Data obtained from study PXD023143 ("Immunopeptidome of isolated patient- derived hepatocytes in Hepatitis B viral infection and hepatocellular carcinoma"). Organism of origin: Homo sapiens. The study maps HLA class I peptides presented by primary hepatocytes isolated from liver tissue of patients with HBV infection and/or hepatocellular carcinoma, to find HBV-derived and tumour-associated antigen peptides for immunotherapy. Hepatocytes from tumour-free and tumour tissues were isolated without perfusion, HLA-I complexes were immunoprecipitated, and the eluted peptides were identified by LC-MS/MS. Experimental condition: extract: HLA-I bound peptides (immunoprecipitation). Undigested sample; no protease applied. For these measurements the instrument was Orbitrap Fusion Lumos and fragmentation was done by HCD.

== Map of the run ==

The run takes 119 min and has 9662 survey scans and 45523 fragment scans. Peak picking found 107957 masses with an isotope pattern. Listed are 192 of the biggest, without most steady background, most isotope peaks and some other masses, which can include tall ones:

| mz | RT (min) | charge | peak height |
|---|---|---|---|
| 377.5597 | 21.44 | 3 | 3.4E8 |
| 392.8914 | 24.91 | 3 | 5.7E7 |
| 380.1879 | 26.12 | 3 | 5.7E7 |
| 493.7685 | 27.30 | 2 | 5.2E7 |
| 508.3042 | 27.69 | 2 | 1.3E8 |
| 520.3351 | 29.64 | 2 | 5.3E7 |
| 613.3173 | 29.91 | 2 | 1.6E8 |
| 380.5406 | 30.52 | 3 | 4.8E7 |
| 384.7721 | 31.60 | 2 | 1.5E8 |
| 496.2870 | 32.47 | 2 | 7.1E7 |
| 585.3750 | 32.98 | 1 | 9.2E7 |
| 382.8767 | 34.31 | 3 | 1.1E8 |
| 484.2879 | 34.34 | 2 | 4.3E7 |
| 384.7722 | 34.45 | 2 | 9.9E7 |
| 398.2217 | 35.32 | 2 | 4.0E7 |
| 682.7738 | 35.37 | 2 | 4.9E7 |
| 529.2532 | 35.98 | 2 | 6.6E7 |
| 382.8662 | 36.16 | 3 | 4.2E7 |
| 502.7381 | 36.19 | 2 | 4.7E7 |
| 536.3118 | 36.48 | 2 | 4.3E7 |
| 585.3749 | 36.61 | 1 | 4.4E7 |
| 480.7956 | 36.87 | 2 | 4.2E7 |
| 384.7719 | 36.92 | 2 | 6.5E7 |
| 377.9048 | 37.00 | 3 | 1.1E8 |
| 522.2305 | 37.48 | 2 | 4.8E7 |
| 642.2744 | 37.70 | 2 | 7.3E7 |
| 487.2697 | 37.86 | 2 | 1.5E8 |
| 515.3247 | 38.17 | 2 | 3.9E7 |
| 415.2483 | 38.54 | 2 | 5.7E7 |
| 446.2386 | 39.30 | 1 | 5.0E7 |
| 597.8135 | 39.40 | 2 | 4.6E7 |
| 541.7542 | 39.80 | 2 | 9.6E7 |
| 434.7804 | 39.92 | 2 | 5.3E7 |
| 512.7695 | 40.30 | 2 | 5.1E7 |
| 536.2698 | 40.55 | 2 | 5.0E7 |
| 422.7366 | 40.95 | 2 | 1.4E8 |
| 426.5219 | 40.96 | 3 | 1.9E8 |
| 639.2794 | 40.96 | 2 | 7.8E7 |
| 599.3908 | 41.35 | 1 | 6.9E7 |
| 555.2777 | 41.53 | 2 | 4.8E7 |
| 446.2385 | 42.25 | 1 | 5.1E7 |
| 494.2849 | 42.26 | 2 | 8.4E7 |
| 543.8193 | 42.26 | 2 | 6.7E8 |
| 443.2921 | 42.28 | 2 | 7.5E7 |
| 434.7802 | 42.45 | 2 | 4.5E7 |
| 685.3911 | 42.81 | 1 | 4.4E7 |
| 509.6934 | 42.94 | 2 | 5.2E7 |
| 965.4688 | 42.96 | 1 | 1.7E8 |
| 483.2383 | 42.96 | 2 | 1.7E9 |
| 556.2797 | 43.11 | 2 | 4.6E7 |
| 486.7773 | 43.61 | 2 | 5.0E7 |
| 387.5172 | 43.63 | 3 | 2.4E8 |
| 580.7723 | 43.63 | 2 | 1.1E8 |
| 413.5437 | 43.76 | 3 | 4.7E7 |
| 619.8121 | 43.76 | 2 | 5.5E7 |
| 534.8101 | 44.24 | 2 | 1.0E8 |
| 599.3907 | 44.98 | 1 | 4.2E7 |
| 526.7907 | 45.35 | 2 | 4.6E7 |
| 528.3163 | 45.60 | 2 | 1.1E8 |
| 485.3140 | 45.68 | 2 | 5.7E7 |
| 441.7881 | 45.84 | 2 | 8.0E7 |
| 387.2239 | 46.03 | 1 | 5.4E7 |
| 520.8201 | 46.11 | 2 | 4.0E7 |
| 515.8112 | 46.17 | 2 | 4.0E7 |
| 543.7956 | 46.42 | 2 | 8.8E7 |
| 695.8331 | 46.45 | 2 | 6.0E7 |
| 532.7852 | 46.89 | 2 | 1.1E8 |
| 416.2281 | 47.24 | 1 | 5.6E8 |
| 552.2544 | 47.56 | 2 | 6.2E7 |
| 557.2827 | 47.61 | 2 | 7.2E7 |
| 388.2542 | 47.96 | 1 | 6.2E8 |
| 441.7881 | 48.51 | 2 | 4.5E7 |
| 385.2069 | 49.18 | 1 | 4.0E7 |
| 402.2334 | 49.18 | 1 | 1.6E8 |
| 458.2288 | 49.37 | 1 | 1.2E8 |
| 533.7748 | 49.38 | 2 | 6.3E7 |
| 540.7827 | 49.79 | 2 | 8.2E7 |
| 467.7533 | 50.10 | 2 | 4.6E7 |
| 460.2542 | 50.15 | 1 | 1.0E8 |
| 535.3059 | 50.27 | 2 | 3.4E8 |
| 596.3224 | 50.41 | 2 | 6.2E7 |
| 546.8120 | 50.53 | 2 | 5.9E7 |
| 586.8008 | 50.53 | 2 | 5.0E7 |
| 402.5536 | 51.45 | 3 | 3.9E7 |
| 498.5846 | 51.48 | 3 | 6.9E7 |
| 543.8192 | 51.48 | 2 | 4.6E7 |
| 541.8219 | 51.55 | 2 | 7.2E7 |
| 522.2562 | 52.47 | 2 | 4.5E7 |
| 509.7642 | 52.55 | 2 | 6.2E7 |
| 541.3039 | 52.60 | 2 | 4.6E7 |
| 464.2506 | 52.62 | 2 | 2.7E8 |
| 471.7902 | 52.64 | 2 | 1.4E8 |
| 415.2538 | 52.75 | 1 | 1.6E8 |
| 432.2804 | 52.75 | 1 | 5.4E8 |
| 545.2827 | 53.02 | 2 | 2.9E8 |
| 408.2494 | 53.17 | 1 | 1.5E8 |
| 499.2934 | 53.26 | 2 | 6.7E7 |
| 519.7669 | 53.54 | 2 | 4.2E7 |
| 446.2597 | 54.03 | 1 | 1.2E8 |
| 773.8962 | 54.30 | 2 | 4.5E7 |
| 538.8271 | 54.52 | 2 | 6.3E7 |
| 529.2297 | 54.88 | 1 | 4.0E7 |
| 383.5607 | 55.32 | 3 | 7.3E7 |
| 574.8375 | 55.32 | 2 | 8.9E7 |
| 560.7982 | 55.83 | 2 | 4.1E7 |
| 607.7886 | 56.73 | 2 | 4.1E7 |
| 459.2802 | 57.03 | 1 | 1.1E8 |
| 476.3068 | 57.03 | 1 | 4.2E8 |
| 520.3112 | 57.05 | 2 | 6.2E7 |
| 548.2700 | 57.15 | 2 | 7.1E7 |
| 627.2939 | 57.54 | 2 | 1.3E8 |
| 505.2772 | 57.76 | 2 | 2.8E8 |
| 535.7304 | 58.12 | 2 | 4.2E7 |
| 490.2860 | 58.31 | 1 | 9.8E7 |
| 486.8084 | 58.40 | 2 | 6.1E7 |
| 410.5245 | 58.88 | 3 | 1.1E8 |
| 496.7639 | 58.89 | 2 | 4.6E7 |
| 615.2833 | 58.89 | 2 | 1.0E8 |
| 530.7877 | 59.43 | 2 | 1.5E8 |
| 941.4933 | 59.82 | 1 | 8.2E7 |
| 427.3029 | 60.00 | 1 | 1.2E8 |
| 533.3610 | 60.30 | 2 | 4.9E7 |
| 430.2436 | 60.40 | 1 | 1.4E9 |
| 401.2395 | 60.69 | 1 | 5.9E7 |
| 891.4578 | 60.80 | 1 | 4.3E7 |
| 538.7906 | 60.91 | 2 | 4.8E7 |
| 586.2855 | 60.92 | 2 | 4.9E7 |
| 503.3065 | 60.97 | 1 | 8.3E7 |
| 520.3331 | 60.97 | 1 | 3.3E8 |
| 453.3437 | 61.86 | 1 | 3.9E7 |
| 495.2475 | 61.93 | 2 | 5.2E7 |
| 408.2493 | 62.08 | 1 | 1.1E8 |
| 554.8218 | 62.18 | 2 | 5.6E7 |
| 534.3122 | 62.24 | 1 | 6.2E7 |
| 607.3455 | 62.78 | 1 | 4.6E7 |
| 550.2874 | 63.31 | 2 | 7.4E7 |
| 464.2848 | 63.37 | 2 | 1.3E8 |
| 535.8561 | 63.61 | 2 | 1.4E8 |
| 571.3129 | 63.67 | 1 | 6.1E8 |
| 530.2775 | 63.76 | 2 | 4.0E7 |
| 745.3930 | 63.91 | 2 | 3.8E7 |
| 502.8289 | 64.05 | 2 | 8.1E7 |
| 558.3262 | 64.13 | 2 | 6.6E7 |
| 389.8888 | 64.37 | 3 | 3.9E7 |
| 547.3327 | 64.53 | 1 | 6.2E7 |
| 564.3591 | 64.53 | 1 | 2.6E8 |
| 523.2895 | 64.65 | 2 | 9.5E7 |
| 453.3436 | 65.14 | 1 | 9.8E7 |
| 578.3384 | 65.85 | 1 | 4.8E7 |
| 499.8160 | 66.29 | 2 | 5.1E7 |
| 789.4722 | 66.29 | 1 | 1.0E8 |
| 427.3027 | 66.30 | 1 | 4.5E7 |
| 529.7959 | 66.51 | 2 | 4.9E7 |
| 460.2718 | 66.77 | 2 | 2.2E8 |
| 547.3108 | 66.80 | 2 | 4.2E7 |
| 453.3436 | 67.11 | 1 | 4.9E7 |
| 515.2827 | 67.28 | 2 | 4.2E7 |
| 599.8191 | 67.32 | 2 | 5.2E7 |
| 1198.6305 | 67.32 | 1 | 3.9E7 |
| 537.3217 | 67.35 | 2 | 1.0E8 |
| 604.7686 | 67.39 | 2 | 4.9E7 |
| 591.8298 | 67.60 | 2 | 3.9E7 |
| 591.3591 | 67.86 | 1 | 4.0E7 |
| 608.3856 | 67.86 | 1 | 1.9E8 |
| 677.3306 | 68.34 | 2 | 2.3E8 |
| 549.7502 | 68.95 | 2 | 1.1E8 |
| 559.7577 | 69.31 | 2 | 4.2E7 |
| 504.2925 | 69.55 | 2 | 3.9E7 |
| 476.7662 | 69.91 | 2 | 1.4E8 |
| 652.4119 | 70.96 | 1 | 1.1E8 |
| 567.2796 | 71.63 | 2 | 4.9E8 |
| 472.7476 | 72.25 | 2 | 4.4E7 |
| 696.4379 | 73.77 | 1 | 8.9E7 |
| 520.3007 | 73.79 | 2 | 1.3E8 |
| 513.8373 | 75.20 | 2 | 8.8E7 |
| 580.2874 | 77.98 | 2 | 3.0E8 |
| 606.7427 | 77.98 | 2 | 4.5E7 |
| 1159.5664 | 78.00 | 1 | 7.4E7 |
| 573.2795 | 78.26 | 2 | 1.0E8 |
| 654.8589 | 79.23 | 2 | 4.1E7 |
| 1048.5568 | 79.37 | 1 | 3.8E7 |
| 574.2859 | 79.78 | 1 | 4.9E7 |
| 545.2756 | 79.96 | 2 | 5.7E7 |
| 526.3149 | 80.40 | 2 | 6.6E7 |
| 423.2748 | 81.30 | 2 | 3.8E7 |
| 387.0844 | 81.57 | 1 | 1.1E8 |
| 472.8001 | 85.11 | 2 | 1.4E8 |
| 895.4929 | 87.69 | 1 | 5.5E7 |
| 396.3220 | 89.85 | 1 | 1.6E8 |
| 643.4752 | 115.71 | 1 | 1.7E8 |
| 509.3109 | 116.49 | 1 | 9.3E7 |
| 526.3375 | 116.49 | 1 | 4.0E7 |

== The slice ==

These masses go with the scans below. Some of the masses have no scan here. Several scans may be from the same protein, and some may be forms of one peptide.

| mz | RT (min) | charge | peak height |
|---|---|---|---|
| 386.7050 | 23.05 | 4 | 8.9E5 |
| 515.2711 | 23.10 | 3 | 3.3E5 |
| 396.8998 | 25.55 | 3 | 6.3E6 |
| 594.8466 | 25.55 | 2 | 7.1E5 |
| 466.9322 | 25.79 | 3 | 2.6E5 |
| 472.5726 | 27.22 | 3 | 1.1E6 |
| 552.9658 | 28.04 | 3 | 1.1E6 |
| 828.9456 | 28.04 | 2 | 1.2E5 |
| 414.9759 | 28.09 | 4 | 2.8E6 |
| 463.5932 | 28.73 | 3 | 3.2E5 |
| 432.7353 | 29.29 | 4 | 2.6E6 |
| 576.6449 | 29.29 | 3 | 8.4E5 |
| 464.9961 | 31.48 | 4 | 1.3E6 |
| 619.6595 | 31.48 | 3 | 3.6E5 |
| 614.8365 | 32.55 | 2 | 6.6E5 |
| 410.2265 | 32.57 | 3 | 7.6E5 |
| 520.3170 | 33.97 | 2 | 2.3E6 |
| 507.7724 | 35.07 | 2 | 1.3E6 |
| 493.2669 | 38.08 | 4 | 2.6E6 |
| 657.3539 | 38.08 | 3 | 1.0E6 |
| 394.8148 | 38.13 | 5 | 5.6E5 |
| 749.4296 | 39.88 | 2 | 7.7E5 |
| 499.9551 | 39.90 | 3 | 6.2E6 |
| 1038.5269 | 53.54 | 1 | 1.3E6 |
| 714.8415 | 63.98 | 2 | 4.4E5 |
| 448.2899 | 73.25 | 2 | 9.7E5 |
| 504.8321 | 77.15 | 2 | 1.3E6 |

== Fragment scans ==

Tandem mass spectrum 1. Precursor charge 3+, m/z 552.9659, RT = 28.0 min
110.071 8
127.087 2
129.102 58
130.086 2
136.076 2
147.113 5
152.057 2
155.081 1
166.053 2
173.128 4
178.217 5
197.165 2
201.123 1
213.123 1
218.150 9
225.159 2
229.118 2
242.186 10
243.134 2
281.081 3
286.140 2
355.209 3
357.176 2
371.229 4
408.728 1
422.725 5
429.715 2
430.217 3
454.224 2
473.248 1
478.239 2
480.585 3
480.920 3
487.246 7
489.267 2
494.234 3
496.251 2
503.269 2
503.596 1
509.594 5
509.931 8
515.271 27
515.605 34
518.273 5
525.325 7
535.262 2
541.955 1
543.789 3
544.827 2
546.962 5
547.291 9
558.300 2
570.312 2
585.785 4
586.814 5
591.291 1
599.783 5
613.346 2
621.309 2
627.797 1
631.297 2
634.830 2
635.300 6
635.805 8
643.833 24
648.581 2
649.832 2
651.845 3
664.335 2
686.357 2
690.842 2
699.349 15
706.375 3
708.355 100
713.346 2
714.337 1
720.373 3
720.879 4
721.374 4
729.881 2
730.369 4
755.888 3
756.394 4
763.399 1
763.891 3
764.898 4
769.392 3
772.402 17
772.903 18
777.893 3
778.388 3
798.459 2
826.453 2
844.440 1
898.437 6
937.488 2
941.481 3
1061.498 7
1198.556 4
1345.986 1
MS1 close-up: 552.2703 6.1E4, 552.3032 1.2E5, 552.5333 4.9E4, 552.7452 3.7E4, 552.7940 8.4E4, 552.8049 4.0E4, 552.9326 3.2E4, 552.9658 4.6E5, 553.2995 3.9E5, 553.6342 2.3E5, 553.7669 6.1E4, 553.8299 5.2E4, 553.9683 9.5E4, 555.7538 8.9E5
Suggested sequence: LKENGGARLAEYHAK
Certainty: firm
Source protein: Apolipoprotein A-I (APOA1, P02647)
What each peak is:
mz,ion
110.071,immonium H
129.102,y(1)-H2O+
130.086,y(1)-NH3+
136.076,immonium Y
147.113,y(1)+
201.123,y(2)-NH3+
218.150,y(2)+
225.159,b(2)-NH3+
242.186,b(2)+
355.209,y(3)+
371.229,b(3)+
515.271,y(14)+++
515.605,y(14)+++ isotope
518.273,y(4)+
546.962,parent-H2O+++
547.291,parent-NH3+++
558.300,y(10)++
570.312,b(11)++
586.814,y(11)++
634.830,y(12)-H2O++
643.833,y(12)++
651.845,b(12)++
699.349,y(13)-H2O++
708.355,y(13)++
720.373,b(13)++
720.879,b(13)++ isotope
721.374,b(13)++ 2nd isotope
755.888,b(14)++
756.394,b(14)++ isotope
763.399,y(14)-H2O++
763.891,y(14)-NH3++
772.402,y(14)++
772.903,y(14)++ isotope
798.459,a(8)+
826.453,b(8)+

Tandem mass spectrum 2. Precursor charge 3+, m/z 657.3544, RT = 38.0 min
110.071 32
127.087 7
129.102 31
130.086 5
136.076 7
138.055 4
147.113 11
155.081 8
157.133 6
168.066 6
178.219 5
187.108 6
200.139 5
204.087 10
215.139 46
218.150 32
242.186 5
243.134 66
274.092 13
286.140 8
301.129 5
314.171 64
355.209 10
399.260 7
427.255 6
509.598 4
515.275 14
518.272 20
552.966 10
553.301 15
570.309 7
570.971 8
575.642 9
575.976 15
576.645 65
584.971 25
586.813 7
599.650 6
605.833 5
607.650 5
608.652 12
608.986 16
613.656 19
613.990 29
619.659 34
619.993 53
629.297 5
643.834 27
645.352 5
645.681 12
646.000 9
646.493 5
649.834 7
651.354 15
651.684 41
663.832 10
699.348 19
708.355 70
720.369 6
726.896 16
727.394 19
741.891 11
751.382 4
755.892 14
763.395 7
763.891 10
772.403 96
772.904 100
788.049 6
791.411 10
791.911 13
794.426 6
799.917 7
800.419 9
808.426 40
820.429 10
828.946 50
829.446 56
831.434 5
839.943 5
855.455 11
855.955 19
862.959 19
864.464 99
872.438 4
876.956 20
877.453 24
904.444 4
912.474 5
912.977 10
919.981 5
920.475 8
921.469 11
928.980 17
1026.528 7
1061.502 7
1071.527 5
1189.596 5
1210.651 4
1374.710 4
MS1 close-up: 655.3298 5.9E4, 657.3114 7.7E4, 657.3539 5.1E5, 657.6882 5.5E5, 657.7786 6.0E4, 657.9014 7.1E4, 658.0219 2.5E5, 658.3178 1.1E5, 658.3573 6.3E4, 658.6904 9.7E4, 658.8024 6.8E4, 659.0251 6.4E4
Compared with scan 1, the neutral mass is about 313.17 Da heavier. Shared peaks include that scan's y(1)+, y(2)+, y(3)+, y(4)+, y(11)++, y(12)++, y(13)++ and y(14)++. Moved by the same mass, divided by the ion's charge: scan 1's b(11)++ to 726.896 (b(14)++ here), b(12)++ to 808.426 (b(15)++ here), b(13)++ to 876.956 (b(16)++ here), y(14)+++ to 619.659 (y(17)+++ here).
Suggested sequence: LEALKENGGARLAEYHAK
Certainty: firm
Source protein: Apolipoprotein A-I (APOA1, P02647)
What each peak is:
mz,ion
110.071,immonium H
129.102,y(1)-H2O+
130.086,y(1)-NH3+
136.076,immonium Y
147.113,y(1)+
200.139,y(2)-H2O+
215.139,a(2)+
218.150,y(2)+
242.186,internal LK
243.134,b(2)+
301.129,internal YH
314.171,b(3)+
355.209,y(3)+
399.260,a(4)+
427.255,b(4)+
518.272,y(4)+
552.966,y(15)+++
553.301,y(15)+++ isotope
570.309,b(11)++
576.645,y(16)+++
586.813,y(11)++
619.659,y(17)+++
619.993,y(17)+++ isotope
643.834,y(12)++
651.354,parent-H2O+++
651.684,parent-NH3+++
699.348,y(13)-H2O++
708.355,y(13)++
726.896,b(14)++
727.394,b(14)++ isotope
763.395,y(14)-H2O++
763.891,y(14)-NH3++
772.403,y(14)++
772.904,y(14)++ isotope
799.917,b(15)-NH3++
800.419,b(15)-NH3++ isotope
808.426,b(15)++
820.429,y(15)-NH3++
828.946,y(15)++
829.446,y(15)++ isotope
831.434,y(7)+
855.455,b(8)+
855.955,y(16)-NH3++
864.464,y(16)++
876.956,b(16)++
877.453,b(16)++ isotope
912.474,b(9)+
919.981,y(17)-H2O++
920.475,y(17)-NH3++
928.980,y(17)++

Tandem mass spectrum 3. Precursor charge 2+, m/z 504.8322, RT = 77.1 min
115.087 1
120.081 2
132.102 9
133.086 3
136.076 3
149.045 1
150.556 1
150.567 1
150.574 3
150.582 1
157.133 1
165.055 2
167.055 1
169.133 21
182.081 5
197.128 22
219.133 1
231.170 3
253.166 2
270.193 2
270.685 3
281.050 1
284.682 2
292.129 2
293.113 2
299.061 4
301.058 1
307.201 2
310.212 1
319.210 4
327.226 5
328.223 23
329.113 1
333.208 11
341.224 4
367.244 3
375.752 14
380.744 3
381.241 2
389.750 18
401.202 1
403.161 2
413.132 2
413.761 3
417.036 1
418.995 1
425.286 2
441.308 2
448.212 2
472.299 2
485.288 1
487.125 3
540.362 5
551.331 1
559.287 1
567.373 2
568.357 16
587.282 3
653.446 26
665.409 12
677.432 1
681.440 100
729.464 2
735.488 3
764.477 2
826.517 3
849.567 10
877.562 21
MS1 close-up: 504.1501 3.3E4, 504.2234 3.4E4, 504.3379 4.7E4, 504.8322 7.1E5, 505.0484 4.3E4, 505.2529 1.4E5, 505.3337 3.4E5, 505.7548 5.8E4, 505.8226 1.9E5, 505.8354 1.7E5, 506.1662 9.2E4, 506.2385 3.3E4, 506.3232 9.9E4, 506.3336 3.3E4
Suggested sequence: LRQGLLPVL
Certainty: good
Next best: LRNLAIPVI - speculative
More than one sequence is compatible with the scan.
Source protein: Apolipoprotein A-I (APOA1, P02647)
What each peak is for the leading candidate:
mz,ion
132.102,y(1)+
169.133,internal PV-CO
197.128,internal PV
219.133,b(4)-H2O++
231.170,y(2)+
253.166,b(2)-NH3+
270.193,b(2)+
284.682,b(5)++
310.212,y(3)-H2O+
328.223,y(3)+
341.224,b(6)++
380.744,b(7)-H2O++
381.241,b(7)-NH3++
389.750,b(7)++
441.308,y(4)+
540.362,a(5)+
551.331,b(5)-NH3+
568.357,b(5)+
653.446,a(6)+
681.440,b(6)+
849.567,a(8)+
877.562,b(8)+

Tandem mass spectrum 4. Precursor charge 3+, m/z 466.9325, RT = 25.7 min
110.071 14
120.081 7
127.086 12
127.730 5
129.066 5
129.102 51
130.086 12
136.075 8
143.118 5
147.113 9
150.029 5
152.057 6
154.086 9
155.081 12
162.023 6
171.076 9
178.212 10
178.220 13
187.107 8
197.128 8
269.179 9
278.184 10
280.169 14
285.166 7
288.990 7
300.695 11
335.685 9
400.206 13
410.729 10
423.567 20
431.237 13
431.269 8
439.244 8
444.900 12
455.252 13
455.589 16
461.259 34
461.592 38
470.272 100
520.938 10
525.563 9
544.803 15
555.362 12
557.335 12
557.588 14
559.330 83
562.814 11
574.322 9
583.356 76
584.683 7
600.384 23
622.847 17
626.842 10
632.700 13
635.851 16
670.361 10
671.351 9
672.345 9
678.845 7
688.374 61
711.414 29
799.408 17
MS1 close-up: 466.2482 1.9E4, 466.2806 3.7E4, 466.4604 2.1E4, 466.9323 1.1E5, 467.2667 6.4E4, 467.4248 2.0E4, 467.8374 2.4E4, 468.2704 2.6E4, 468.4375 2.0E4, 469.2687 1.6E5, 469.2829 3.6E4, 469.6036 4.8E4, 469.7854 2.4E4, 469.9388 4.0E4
Suggested sequence: LRAELQEGARQK
Certainty: firm
Source protein: Apolipoprotein A-I (APOA1, P02647)
What each peak is:
mz,ion
127.086,b(2)-NH3++
129.066,internal GA
129.102,y(1)-H2O+
130.086,y(1)-NH3+
147.113,y(1)+
280.169,y(5)++
285.166,internal RQ
335.685,y(6)-H2O++
400.206,y(7)-NH3++
431.269,y(3)+
461.259,parent-NH3+++
461.592,parent-NH3+++ isotope
470.272,b(4)+
555.362,a(5)+
559.330,y(5)+
562.814,b(10)++
583.356,b(5)+
626.842,b(11)++
670.361,y(6)-H2O+
671.351,y(6)-NH3+
688.374,y(6)+
711.414,b(6)+
799.408,y(7)-NH3+

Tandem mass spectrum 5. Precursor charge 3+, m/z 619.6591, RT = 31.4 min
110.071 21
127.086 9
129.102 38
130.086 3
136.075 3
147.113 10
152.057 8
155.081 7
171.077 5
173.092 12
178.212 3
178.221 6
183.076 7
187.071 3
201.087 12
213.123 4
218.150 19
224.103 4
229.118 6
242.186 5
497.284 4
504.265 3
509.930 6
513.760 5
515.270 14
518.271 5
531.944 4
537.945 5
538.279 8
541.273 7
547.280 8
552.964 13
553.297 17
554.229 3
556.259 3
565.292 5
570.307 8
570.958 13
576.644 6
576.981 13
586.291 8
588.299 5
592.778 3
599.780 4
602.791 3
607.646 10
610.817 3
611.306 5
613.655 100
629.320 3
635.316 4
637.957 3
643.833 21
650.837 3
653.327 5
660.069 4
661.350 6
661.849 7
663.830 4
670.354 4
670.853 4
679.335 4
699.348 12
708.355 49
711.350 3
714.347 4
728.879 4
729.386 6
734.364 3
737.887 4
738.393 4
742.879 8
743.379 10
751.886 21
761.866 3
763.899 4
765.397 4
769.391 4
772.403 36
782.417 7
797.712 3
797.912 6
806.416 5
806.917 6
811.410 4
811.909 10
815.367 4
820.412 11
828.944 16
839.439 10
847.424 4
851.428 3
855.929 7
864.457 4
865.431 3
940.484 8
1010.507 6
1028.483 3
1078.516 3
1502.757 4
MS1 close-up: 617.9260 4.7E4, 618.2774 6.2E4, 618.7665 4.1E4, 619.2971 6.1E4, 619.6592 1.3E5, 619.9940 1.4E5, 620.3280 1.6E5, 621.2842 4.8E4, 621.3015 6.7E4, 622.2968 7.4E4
Compared with scan 2, the neutral mass is about 113.09 Da lighter. Recurring here: that scan's y(4)+, y(12)++, y(13)++, y(14)++, y(15)++, y(15)+++, y(16)++ and y(16)+++. Shifted by that mass, divided by the ion's charge: that scan's b(3)+ to 201.087 (b(2)+ here), b(14)++ to 670.354 (b(13)++ here), b(15)++ to 751.886 (b(14)++ here), b(16)++ to 820.412 (b(15)++ here).
Suggested sequence: EALKENGGARLAEYHAK
Certainty: firm
Source protein: Apolipoprotein A-I (APOA1, P02647)
What each peak is:
mz,ion
110.071,immonium H
129.102,y(1)-H2O+
130.086,y(1)-NH3+
136.075,immonium Y
147.113,y(1)+
173.092,a(2)+
183.076,b(2)-H2O+
201.087,b(2)+
213.123,b(4)-NH3++
218.150,y(2)+
242.186,internal LK
515.270,y(14)+++
518.271,y(4)+
552.964,y(15)+++
553.297,b(5)-H2O+
570.307,b(11)++
576.644,y(16)+++
576.981,y(16)+++ isotope
613.655,parent-H2O+++
635.316,y(12)-NH3++
643.833,y(12)++
661.350,b(13)-H2O++
661.849,b(13)-H2O++ isotope
670.354,b(13)++
670.853,b(13)++ isotope
699.348,y(13)-H2O++
708.355,y(13)++
742.879,b(14)-H2O++
743.379,b(14)-H2O++ isotope
751.886,b(14)++
772.403,y(14)++
811.410,b(15)-H2O++
820.412,b(15)++
828.944,y(15)++
847.424,b(16)-NH3++
855.929,b(16)++
864.457,y(16)++
1502.757,b(14)+

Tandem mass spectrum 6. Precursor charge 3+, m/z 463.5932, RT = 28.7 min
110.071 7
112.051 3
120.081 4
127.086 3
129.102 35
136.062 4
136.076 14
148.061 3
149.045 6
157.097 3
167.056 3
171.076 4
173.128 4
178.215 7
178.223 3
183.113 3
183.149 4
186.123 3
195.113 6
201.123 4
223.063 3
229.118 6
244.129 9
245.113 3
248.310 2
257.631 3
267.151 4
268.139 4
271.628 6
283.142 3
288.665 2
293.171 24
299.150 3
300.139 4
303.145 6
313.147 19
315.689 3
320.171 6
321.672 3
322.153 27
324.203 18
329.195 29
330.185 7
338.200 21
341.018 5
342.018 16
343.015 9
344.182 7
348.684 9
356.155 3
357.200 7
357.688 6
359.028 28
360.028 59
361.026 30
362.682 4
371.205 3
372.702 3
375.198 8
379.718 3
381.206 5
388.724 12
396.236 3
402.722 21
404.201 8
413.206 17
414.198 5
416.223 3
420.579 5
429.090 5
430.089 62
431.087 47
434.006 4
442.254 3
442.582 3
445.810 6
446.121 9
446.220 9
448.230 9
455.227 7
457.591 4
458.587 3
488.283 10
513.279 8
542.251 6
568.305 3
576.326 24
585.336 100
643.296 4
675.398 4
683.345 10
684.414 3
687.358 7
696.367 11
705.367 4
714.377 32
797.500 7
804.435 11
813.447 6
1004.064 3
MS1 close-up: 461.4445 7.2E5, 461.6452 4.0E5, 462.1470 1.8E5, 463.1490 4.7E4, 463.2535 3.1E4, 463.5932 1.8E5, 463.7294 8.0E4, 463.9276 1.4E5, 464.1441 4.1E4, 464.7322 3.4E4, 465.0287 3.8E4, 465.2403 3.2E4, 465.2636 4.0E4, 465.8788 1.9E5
Suggested sequence: YRQKVEPLRAE
Certainty: firm
Source protein: Apolipoprotein A-I (APOA1, P02647)
What each peak is:
mz,ion
136.076,immonium Y
148.061,y(1)+
288.665,b(4)++
293.171,y(5)++
303.145,b(2)-NH3+
320.171,b(2)+
329.195,b(5)-H2O++
338.200,b(5)++
348.684,y(6)-H2O++
375.198,y(3)+
402.722,b(6)++
448.230,b(3)+
457.591,parent-H2O+++
488.283,y(4)+
568.305,y(5)-NH3+
576.326,b(4)+
585.336,y(5)+
675.398,b(5)+
696.367,y(6)-H2O+
714.377,y(6)+
804.435,b(6)+
813.447,y(7)+

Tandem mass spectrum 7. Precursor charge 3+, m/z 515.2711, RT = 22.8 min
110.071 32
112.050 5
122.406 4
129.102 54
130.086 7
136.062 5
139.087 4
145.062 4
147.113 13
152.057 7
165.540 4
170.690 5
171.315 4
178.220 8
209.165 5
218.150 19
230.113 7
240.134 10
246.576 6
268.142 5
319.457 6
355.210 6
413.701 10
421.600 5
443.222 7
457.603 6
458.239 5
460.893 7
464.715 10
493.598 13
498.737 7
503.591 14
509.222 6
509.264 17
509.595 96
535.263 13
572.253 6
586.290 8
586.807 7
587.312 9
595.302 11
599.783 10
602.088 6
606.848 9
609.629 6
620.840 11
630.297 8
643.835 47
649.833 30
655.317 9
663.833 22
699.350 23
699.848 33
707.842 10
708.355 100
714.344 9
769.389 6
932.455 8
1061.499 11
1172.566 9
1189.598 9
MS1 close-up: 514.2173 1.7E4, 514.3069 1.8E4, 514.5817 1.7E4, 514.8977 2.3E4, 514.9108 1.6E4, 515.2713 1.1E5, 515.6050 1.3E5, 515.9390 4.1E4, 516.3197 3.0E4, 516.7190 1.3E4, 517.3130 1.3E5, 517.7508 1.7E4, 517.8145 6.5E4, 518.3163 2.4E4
Relative to scan 1, this peptide measures about 113.08 Da lighter. Shared peaks include scan 1's y(1)+, y(2)+, y(3)+, y(11)++, y(12)++ and y(13)++. Moved by the same mass, divided by the ion's charge: scan 1's b(12)++ to 595.302 (b(11)++ here), b(13)++ to 663.833 (b(12)++ here), b(14)++ to 699.350 (b(13)++ here).
Suggested sequence: KENGGARLAEYHAK
Certainty: good
Source protein: Apolipoprotein A-I (APOA1, P02647)
What each peak is:
mz,ion
110.071,immonium H
129.102,y(1)-H2O+
130.086,y(1)-NH3+
147.113,y(1)+
218.150,y(2)+
240.134,b(2)-H2O+
355.210,y(3)+
509.264,parent-H2O+++
509.595,parent-NH3+++
586.807,y(11)++
587.312,y(11)++ isotope
595.302,b(11)++
643.835,y(12)++
655.317,b(12)-NH3++
663.833,b(12)++
699.350,b(13)++
699.848,y(13)-NH3++
708.355,y(13)++
1172.566,b(11)-NH3+
1189.598,b(11)+

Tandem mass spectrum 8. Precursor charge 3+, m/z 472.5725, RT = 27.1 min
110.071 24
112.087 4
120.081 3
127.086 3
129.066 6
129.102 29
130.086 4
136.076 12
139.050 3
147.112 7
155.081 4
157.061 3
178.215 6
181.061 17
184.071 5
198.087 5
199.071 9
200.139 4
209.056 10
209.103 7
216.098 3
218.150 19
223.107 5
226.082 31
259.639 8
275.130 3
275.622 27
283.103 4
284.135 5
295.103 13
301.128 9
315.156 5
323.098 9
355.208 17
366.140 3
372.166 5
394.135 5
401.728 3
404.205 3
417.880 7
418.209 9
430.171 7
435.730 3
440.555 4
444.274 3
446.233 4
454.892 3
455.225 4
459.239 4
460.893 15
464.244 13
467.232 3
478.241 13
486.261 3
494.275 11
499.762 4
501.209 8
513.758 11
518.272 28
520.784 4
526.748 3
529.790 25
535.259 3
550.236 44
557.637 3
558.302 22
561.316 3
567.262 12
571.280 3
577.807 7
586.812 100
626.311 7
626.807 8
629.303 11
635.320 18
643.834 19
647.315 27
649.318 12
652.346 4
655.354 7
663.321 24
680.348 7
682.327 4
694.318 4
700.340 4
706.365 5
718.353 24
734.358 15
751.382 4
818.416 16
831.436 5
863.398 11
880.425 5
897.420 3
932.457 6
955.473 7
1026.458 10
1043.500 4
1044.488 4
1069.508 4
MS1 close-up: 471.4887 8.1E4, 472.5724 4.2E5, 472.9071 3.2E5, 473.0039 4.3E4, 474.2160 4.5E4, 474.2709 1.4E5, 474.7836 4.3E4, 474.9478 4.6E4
Relative to scan 7, this peptide measures about 128.10 Da lighter. Shared peaks include scan 7's y(1)+, y(2)+, y(3)+, y(11)++ and y(12)++.
Suggested sequence: ENGGARLAEYHAK
Certainty: firm
Source protein: Apolipoprotein A-I (APOA1, P02647)
What each peak is:
mz,ion
110.071,immonium H
112.087,immonium R-NH3
129.066,internal GA
129.102,y(1)-H2O+
130.086,y(1)-NH3+
136.076,immonium Y
147.112,y(1)+
200.139,y(2)-H2O+
209.103,internal HA
216.098,a(2)+
218.150,y(2)+
226.082,b(2)-H2O+
259.639,y(4)++
283.103,b(3)-H2O+
284.135,b(6)-H2O++
301.128,internal YH
315.156,y(5)-H2O++
355.208,y(3)+
372.166,internal YHA
430.171,internal EYH
494.275,y(8)++
501.209,internal AEYH
518.272,y(4)+
520.784,y(9)-H2O++
529.790,y(9)++
558.302,y(10)++
567.262,b(6)-H2O+
577.807,y(11)-H2O++
586.812,y(11)++
629.303,y(5)-H2O+
635.320,y(12)-NH3++
643.834,y(12)++
647.315,y(5)+
680.348,b(7)-H2O+
700.340,y(6)-H2O+
718.353,y(6)+
751.382,b(8)-H2O+
831.436,y(7)+
880.425,b(9)-H2O+
1043.500,b(10)-H2O+

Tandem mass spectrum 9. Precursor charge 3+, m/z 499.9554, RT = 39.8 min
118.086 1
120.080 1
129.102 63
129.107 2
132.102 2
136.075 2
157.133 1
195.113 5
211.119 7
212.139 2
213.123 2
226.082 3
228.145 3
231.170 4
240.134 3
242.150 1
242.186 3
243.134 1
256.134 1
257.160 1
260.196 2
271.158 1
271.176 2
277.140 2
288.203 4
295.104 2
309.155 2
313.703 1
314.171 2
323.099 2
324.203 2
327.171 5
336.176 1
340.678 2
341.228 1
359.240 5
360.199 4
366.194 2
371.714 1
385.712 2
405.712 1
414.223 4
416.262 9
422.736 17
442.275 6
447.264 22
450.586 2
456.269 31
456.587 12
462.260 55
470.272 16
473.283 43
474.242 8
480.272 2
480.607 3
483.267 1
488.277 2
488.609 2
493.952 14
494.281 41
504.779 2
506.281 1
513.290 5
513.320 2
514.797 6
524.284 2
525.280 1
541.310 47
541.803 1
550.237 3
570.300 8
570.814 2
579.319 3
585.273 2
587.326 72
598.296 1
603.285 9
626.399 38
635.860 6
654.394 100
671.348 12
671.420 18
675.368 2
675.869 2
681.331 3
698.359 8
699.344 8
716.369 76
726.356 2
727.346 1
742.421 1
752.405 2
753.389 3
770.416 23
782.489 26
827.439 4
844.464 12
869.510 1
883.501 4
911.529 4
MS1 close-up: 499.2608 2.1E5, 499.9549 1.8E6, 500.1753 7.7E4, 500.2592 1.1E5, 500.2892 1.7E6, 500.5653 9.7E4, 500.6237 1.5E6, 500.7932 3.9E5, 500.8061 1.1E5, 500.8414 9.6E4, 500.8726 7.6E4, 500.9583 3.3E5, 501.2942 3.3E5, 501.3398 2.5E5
Suggested sequence: ARLEALKENGGARL
Certainty: firm
Source protein: Apolipoprotein A-I (APOA1, P02647)
What each peak is:
mz,ion
132.102,y(1)+
211.119,b(2)-NH3+
228.145,b(2)+
242.186,internal LK
243.134,internal LE
271.158,b(5)++
271.176,y(2)-NH3+
288.203,y(2)+
314.171,internal LEA
324.203,b(3)-NH3+
341.228,b(3)+
359.240,y(3)+
414.223,y(8)-NH3++
416.262,y(4)+
422.736,y(8)++
442.275,a(4)+
447.264,b(8)-H2O++
456.269,b(8)++
470.272,b(4)+
473.283,y(5)+
493.952,parent-H2O+++
494.281,parent-NH3+++
504.779,b(9)-NH3++
506.281,y(10)-NH3++
513.290,b(9)++
514.797,y(10)++
524.284,b(5)-NH3+
541.310,b(5)+
541.803,b(10)++
570.300,y(6)-NH3+
579.319,y(11)++
587.326,y(6)+
626.399,a(6)+
635.860,y(12)++
654.394,b(6)+
675.368,b(13)-NH3++
675.869,b(13)-NH3++ isotope
698.359,y(7)-H2O+
699.344,y(7)-NH3+
716.369,y(7)+
782.489,b(7)+
827.439,y(8)-NH3+
844.464,y(8)+
911.529,b(8)+

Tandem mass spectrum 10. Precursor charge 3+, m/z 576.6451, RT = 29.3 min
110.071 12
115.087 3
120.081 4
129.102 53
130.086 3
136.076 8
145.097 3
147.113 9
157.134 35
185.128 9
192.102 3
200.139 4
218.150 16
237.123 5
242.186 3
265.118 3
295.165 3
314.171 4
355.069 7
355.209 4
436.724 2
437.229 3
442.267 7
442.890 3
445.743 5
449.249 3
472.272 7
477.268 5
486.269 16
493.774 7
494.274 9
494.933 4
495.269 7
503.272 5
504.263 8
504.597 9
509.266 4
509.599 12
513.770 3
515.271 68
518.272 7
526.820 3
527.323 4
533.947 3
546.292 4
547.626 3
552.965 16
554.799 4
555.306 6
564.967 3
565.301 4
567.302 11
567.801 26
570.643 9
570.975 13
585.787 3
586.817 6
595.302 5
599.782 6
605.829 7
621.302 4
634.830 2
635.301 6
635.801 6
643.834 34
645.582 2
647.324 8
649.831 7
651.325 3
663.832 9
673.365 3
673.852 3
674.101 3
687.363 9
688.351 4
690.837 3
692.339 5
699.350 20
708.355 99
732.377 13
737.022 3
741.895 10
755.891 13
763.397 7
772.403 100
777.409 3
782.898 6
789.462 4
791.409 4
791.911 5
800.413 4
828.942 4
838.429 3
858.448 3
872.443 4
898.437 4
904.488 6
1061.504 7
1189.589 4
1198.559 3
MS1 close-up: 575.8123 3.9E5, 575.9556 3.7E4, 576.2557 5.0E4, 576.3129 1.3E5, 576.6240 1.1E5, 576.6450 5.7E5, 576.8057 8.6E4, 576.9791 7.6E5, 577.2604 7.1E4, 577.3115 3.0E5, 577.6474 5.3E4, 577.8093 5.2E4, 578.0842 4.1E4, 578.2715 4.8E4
Relative to scan 1, this peptide measures about 71.04 Da heavier. The peaks in common include that scan's y(2)+, y(3)+, y(4)+, y(11)++, y(12)++, y(13)++, y(14)++ and y(14)+++. Moved by the same mass, divided by the ion's charge: that scan's b(3)+ to 442.267 (b(4)+ here), b(11)++ to 605.829 (b(12)++ here), b(12)++ to 687.363 (b(13)++ here), b(13)++ to 755.891 (b(14)++ here), b(14)++ to 791.409 (b(15)++ here).
Suggested sequence: ALKENGGARLAEYHAK
Certainty: firm
Source protein: Apolipoprotein A-I (APOA1, P02647)
What each peak is:
mz,ion
110.071,immonium H
129.102,y(1)-H2O+
130.086,y(1)-NH3+
136.076,immonium Y
147.113,y(1)+
157.134,a(2)+
185.128,b(2)+
200.139,y(2)-H2O+
218.150,y(2)+
242.186,internal LK
314.171,internal LAE
355.209,y(3)+
442.267,b(4)+
449.249,b(9)++
494.274,y(8)++
515.271,y(14)+++
518.272,y(4)+
552.965,y(15)+++
570.643,parent-H2O+++
570.975,parent-NH3+++
586.817,y(11)++
605.829,b(12)++
634.830,y(12)-H2O++
643.834,y(12)++
687.363,b(13)++
699.350,y(13)-H2O++
708.355,y(13)++
755.891,b(14)++
763.397,y(14)-H2O++
772.403,y(14)++
782.898,b(15)-NH3++
791.409,b(15)++
791.911,b(15)++ isotope
828.942,y(15)++

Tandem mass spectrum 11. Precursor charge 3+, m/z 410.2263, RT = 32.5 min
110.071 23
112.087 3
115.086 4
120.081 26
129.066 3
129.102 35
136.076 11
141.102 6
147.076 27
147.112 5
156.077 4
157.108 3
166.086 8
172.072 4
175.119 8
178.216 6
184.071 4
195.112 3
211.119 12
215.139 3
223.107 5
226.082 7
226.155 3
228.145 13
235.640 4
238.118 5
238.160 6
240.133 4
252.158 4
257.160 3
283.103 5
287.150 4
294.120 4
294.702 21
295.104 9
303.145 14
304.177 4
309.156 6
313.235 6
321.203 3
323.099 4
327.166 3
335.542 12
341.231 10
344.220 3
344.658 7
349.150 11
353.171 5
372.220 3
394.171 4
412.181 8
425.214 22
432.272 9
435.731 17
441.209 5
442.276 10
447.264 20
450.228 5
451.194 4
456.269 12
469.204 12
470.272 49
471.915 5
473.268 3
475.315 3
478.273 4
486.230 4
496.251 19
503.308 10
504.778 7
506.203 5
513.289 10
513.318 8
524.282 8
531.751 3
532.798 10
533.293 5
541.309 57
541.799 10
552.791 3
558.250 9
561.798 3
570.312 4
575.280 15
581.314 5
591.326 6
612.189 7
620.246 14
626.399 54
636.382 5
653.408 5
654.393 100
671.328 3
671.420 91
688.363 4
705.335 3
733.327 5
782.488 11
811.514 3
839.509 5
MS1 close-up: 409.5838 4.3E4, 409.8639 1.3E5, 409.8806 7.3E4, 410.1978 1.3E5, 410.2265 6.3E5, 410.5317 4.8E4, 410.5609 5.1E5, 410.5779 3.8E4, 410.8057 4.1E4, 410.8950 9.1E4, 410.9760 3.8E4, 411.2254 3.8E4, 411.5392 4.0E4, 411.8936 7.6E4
Against scan 9, this peptide measures about 269.19 Da lighter. Recurring here: that scan's b(3)+, b(4)+, b(5)+, b(6)+, b(7)+, b(8)++, b(9)++ and b(10)++. Shifted by that mass: scan 9's y(4)+ to 147.076 (y(2)+ here), y(8)+ to 575.280 (y(6)+ here).
Suggested sequence: ARLEALKENGGA
Certainty: firm
Source protein: Apolipoprotein A-I (APOA1, P02647)
What each peak is:
mz,ion
112.087,immonium R-NH3
129.066,y(2)-H2O+
147.076,y(2)+
211.119,b(2)-NH3+
228.145,b(2)+
235.640,b(4)++
313.235,a(3)+
341.231,b(3)+
442.276,a(4)+
447.264,b(8)-H2O++
456.269,b(8)++
470.272,b(4)+
504.778,b(9)-NH3++
513.289,b(9)++
513.318,a(5)+
524.282,b(5)-NH3+
532.798,b(10)-H2O++
533.293,b(10)-NH3++
541.309,b(5)+
541.799,b(10)++
558.250,y(6)-NH3+
561.798,b(11)-NH3++
570.312,b(11)++
575.280,y(6)+
626.399,a(6)+
636.382,b(6)-H2O+
654.393,b(6)+
688.363,y(7)+
782.488,b(7)+

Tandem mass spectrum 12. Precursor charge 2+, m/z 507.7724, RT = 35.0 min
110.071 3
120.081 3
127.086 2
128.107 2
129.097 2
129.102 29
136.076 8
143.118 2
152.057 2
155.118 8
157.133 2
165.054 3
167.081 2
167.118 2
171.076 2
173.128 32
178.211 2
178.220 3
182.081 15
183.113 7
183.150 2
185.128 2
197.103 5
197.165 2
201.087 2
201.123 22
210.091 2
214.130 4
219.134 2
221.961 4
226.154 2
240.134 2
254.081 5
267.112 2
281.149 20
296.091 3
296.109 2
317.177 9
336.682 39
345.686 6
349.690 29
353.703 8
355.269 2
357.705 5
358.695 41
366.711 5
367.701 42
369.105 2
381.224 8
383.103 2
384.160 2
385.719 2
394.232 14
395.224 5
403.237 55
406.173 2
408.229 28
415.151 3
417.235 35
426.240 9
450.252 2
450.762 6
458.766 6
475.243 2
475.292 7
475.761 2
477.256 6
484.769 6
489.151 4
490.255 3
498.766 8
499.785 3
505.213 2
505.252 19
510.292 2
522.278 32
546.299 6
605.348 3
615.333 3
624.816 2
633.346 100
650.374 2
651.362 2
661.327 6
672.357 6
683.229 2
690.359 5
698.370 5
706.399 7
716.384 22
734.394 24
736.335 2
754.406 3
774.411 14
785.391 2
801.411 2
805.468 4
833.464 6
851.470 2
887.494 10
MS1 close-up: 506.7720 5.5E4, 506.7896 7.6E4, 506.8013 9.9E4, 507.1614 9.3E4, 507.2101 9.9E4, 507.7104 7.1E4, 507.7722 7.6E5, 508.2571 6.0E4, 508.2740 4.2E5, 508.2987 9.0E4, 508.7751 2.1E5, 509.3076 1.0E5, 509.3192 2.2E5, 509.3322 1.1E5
Suggested sequence: GRGSFKTVY
Certainty: firm
Source protein: Serine/threonine-protein kinase WNK1 (WNK1, Q9H4A3) (or a close relative)
What each peak is:
mz,ion
120.081,immonium F
136.076,immonium Y
173.128,internal TV-CO
182.081,y(1)+
183.113,internal TV-H2O
197.103,b(2)-NH3+
201.123,internal TV
214.130,b(2)+
281.149,y(2)+
317.177,b(6)++
358.695,b(7)-H2O++
367.701,b(7)++
408.229,b(8)-H2O++
417.235,b(8)++
477.256,a(5)+
498.766,parent-H2O++
505.252,b(5)+
510.292,y(4)+
605.348,a(6)+
615.333,b(6)-H2O+
633.346,b(6)+
706.399,a(7)+
716.384,b(7)-H2O+
734.394,b(7)+
801.411,y(7)+
805.468,a(8)+
833.464,b(8)+

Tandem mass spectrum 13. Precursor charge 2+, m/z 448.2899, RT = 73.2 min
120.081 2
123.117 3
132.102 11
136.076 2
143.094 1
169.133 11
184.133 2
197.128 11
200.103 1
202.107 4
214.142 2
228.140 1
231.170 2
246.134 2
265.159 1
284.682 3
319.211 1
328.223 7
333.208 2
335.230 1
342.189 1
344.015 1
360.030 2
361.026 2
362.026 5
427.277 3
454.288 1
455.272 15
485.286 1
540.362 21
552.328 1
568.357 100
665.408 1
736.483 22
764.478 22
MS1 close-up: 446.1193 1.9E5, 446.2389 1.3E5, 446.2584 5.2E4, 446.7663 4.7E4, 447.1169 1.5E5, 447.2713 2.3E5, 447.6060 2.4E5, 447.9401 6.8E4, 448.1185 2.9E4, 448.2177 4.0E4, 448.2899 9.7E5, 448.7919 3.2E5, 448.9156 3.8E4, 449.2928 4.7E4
Against scan 3, the neutral mass is about 113.08 Da lighter. Shared peaks include that scan's y(1)+, y(2)+ and y(3)+. Shifted by that mass, divided by the ion's charge: scan 3's b(5)+ to 455.272 (b(4)+ here), b(5)++ to 228.140 (b(4)++ here), b(6)+ to 568.357 (b(5)+ here), b(6)++ to 284.682 (b(5)++ here), b(7)++ to 333.208 (b(6)++ here).
Suggested sequence: RQGLLPVL
Certainty: firm
Source protein: Apolipoprotein A-I (APOA1, P02647)
What each peak is:
mz,ion
132.102,y(1)+
169.133,internal PV-CO
197.128,internal PV
228.140,b(4)++
231.170,y(2)+
284.682,b(5)++
328.223,y(3)+
333.208,b(6)++
342.189,b(3)+
427.277,a(4)+
455.272,b(4)+
540.362,a(5)+
568.357,b(5)+
665.408,b(6)+
736.483,a(7)+
764.478,b(7)+

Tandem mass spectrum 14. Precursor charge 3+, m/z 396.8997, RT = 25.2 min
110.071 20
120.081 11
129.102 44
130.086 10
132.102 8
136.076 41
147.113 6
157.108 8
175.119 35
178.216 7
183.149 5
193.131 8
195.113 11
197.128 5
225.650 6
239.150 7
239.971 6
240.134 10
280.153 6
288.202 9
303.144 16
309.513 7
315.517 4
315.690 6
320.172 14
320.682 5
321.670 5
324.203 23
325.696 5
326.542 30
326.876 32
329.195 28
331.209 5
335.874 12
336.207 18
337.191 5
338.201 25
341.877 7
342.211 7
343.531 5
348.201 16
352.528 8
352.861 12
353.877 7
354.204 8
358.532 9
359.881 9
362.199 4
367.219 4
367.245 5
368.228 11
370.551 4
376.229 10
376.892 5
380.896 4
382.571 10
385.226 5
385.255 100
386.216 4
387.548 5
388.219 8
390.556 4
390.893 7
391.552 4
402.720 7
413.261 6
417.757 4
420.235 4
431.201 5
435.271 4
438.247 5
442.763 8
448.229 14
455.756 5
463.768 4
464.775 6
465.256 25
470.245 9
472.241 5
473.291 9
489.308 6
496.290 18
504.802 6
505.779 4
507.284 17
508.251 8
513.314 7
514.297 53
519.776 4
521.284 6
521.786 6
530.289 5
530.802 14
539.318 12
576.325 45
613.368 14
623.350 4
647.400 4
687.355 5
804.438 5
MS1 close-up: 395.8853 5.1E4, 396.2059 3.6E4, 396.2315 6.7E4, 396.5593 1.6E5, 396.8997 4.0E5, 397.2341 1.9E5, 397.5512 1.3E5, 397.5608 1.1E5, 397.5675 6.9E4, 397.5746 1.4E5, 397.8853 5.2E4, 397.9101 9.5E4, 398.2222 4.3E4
Against scan 6, the neutral mass is about 200.08 Da lighter. Shared peaks include scan 6's b(2)+, b(3)+, b(4)+, b(5)++, b(6)+ and b(6)++. Shifted by that mass, divided by the ion's charge: scan 6's y(3)+ to 175.119 (y(1)+ here), y(4)+ to 288.202 (y(2)+ here), y(5)+ to 385.255 (y(3)+ here), y(5)++ to 193.131 (y(3)++ here), y(6)+ to 514.297 (y(4)+ here).
Suggested sequence: YRQKVEPLR
Certainty: firm
Source protein: Apolipoprotein A-I (APOA1, P02647)
What each peak is:
mz,ion
136.076,immonium Y
157.108,y(1)-H2O+
175.119,y(1)+
193.131,y(3)++
280.153,b(4)-NH3++
288.202,y(2)+
303.144,b(2)-NH3+
320.172,b(2)+
329.195,b(5)-H2O++
338.201,b(5)++
367.245,y(3)-H2O+
368.228,y(3)-NH3+
385.255,y(3)+
390.893,parent-H2O+++
402.720,b(6)++
413.261,internal RQK
420.235,a(3)+
431.201,b(3)-NH3+
448.229,b(3)+
496.290,y(4)-H2O+
504.802,y(8)-NH3++
513.314,y(8)++
514.297,y(4)+
576.325,b(4)+
613.368,y(5)+
804.438,b(6)+

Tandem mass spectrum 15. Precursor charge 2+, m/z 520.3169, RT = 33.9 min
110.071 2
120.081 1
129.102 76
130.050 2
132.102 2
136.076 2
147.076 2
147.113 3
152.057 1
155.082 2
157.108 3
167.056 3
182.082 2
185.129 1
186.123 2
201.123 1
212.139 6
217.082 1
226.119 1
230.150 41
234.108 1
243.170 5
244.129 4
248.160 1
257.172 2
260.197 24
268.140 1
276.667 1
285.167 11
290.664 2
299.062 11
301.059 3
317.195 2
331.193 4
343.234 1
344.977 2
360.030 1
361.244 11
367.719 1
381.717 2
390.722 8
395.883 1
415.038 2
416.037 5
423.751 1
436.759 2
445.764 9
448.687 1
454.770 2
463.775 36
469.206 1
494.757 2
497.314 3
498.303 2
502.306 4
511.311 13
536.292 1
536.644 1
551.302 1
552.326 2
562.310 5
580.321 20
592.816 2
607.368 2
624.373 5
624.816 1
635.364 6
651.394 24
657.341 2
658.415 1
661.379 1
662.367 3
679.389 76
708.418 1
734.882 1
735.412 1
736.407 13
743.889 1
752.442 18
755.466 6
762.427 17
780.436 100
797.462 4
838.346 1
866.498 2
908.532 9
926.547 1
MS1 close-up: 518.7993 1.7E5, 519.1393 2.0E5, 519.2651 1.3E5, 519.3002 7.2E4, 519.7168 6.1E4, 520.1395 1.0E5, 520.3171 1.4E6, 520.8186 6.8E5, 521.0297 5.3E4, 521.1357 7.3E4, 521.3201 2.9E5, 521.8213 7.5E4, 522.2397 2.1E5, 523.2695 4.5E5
Suggested sequence: RQPPTVTKI
Certainty: firm
Source protein: BRCA2-interacting transcriptional repressor EMSY (EMSY, Q7Z589)
What each peak is:
mz,ion
132.102,y(1)+
201.123,internal TV
212.139,internal TK-H2O
226.119,internal QP
230.150,internal TK
243.170,y(2)-NH3+
257.172,a(2)+
260.197,y(2)+
268.140,b(2)-NH3+
285.167,b(2)+
290.664,b(5)++
331.193,b(6)-H2O++
343.234,y(3)-H2O+
361.244,y(3)+
381.717,b(7)-H2O++
390.722,b(7)++
445.764,b(8)-H2O++
454.770,b(8)++
511.311,parent-H2O++
552.326,a(5)+
562.310,b(5)-H2O+
580.321,b(5)+
624.373,internal PPTVTK
651.394,a(6)+
658.415,y(6)+
661.379,b(6)-H2O+
662.367,b(6)-NH3+
679.389,b(6)+
752.442,a(7)+
755.466,y(7)+
762.427,b(7)-H2O+
780.436,b(7)+
866.498,y(8)-NH3+
908.532,b(8)+

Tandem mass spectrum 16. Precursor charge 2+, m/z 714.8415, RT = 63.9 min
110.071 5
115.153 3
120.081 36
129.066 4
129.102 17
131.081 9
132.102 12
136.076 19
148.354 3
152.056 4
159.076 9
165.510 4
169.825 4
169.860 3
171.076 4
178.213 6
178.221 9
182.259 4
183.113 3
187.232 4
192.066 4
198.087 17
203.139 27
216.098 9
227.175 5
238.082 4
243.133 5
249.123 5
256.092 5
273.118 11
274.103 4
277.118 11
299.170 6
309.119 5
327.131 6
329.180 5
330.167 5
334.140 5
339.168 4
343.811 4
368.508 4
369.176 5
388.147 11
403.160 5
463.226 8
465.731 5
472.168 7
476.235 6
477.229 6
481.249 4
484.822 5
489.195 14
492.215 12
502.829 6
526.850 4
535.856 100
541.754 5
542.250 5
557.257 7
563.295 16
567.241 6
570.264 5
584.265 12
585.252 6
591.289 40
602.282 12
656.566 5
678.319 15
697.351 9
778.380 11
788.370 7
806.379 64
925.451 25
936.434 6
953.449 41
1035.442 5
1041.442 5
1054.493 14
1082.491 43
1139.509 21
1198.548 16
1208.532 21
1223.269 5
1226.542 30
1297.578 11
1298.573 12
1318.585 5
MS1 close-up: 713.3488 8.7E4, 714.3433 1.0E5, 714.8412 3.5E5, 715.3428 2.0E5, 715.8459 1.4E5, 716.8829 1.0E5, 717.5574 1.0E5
Suggested sequence: GRDYVSQFEGSAL
Certainty: firm
Source protein: Apolipoprotein A-I (APOA1, P02647)
What each peak is:
mz,ion
120.081,immonium F
131.081,internal SA-CO
132.102,y(1)+
136.076,immonium Y
159.076,internal SA
198.087,internal SQ-H2O
203.139,y(2)+
216.098,internal SQ
249.123,internal FE-CO
256.092,internal EGS-H2O
274.103,internal EGS
277.118,internal FE
329.180,y(4)-H2O+
334.140,internal FEG
476.235,y(5)+
477.229,b(8)++
492.215,b(4)+
541.754,b(9)++
542.250,b(9)++ isotope
563.295,a(5)+
570.264,b(10)++
591.289,b(5)+
678.319,b(6)+
778.380,a(7)+
788.370,b(7)-H2O+
806.379,b(7)+
925.451,a(8)+
953.449,b(8)+
1054.493,a(9)+
1082.491,b(9)+
1139.509,b(10)+
1198.548,a(11)+
1208.532,b(11)-H2O+
1226.542,b(11)+
1297.578,b(12)+
1298.573,b(12)+ isotope

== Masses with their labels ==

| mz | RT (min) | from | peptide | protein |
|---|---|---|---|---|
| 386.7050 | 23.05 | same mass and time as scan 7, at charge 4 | KENGGARLAEYHAK | APOA1 |
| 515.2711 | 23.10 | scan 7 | KENGGARLAEYHAK | APOA1 |
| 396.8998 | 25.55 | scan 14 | YRQKVEPLR | APOA1 |
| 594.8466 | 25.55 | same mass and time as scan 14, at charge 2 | YRQKVEPLR | APOA1 |
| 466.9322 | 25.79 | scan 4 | LRAELQEGARQK | APOA1 |
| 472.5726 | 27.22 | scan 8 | ENGGARLAEYHAK | APOA1 |
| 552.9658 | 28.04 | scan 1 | LKENGGARLAEYHAK | APOA1 |
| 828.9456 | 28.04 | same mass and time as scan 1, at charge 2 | LKENGGARLAEYHAK | APOA1 |
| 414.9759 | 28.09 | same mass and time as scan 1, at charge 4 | LKENGGARLAEYHAK | APOA1 |
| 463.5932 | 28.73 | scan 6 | YRQKVEPLRAE | APOA1 |
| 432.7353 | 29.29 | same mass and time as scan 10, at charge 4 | ALKENGGARLAEYHAK | APOA1 |
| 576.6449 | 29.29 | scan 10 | ALKENGGARLAEYHAK | APOA1 |
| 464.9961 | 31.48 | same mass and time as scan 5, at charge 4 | EALKENGGARLAEYHAK | APOA1 |
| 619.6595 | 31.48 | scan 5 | EALKENGGARLAEYHAK | APOA1 |
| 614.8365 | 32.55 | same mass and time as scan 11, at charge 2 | ARLEALKENGGA | APOA1 |
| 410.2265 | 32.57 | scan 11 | ARLEALKENGGA | APOA1 |
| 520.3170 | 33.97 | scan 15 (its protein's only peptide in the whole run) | RQPPTVTKI | EMSY (rests on one peptide) |
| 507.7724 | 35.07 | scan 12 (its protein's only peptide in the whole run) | GRGSFKTVY | WNK1 (or a close relative) (rests on one peptide) |
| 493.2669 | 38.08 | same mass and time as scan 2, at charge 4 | LEALKENGGARLAEYHAK | APOA1 |
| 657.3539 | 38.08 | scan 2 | LEALKENGGARLAEYHAK | APOA1 |
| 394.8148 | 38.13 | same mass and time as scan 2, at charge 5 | LEALKENGGARLAEYHAK | APOA1 |
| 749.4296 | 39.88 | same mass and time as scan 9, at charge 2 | ARLEALKENGGARL | APOA1 |
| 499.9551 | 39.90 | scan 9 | ARLEALKENGGARL | APOA1 |
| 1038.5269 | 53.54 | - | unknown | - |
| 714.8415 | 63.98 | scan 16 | GRDYVSQFEGSAL | APOA1 |
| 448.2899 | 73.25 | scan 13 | RQGLLPVL | APOA1 |
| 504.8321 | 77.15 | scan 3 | LRQGLLPVL | APOA1 |

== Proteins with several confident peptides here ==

- Scans 1, 2, 3, 4, 5, 6, 7, 8, 9, 10, 11, 13, 14 and 16: 14 peptides of Apolipoprotein A-I (APOA1, P02647). These scans cover residues 50-62, 139-157, 200-219 and 238-246 of its 267 residues.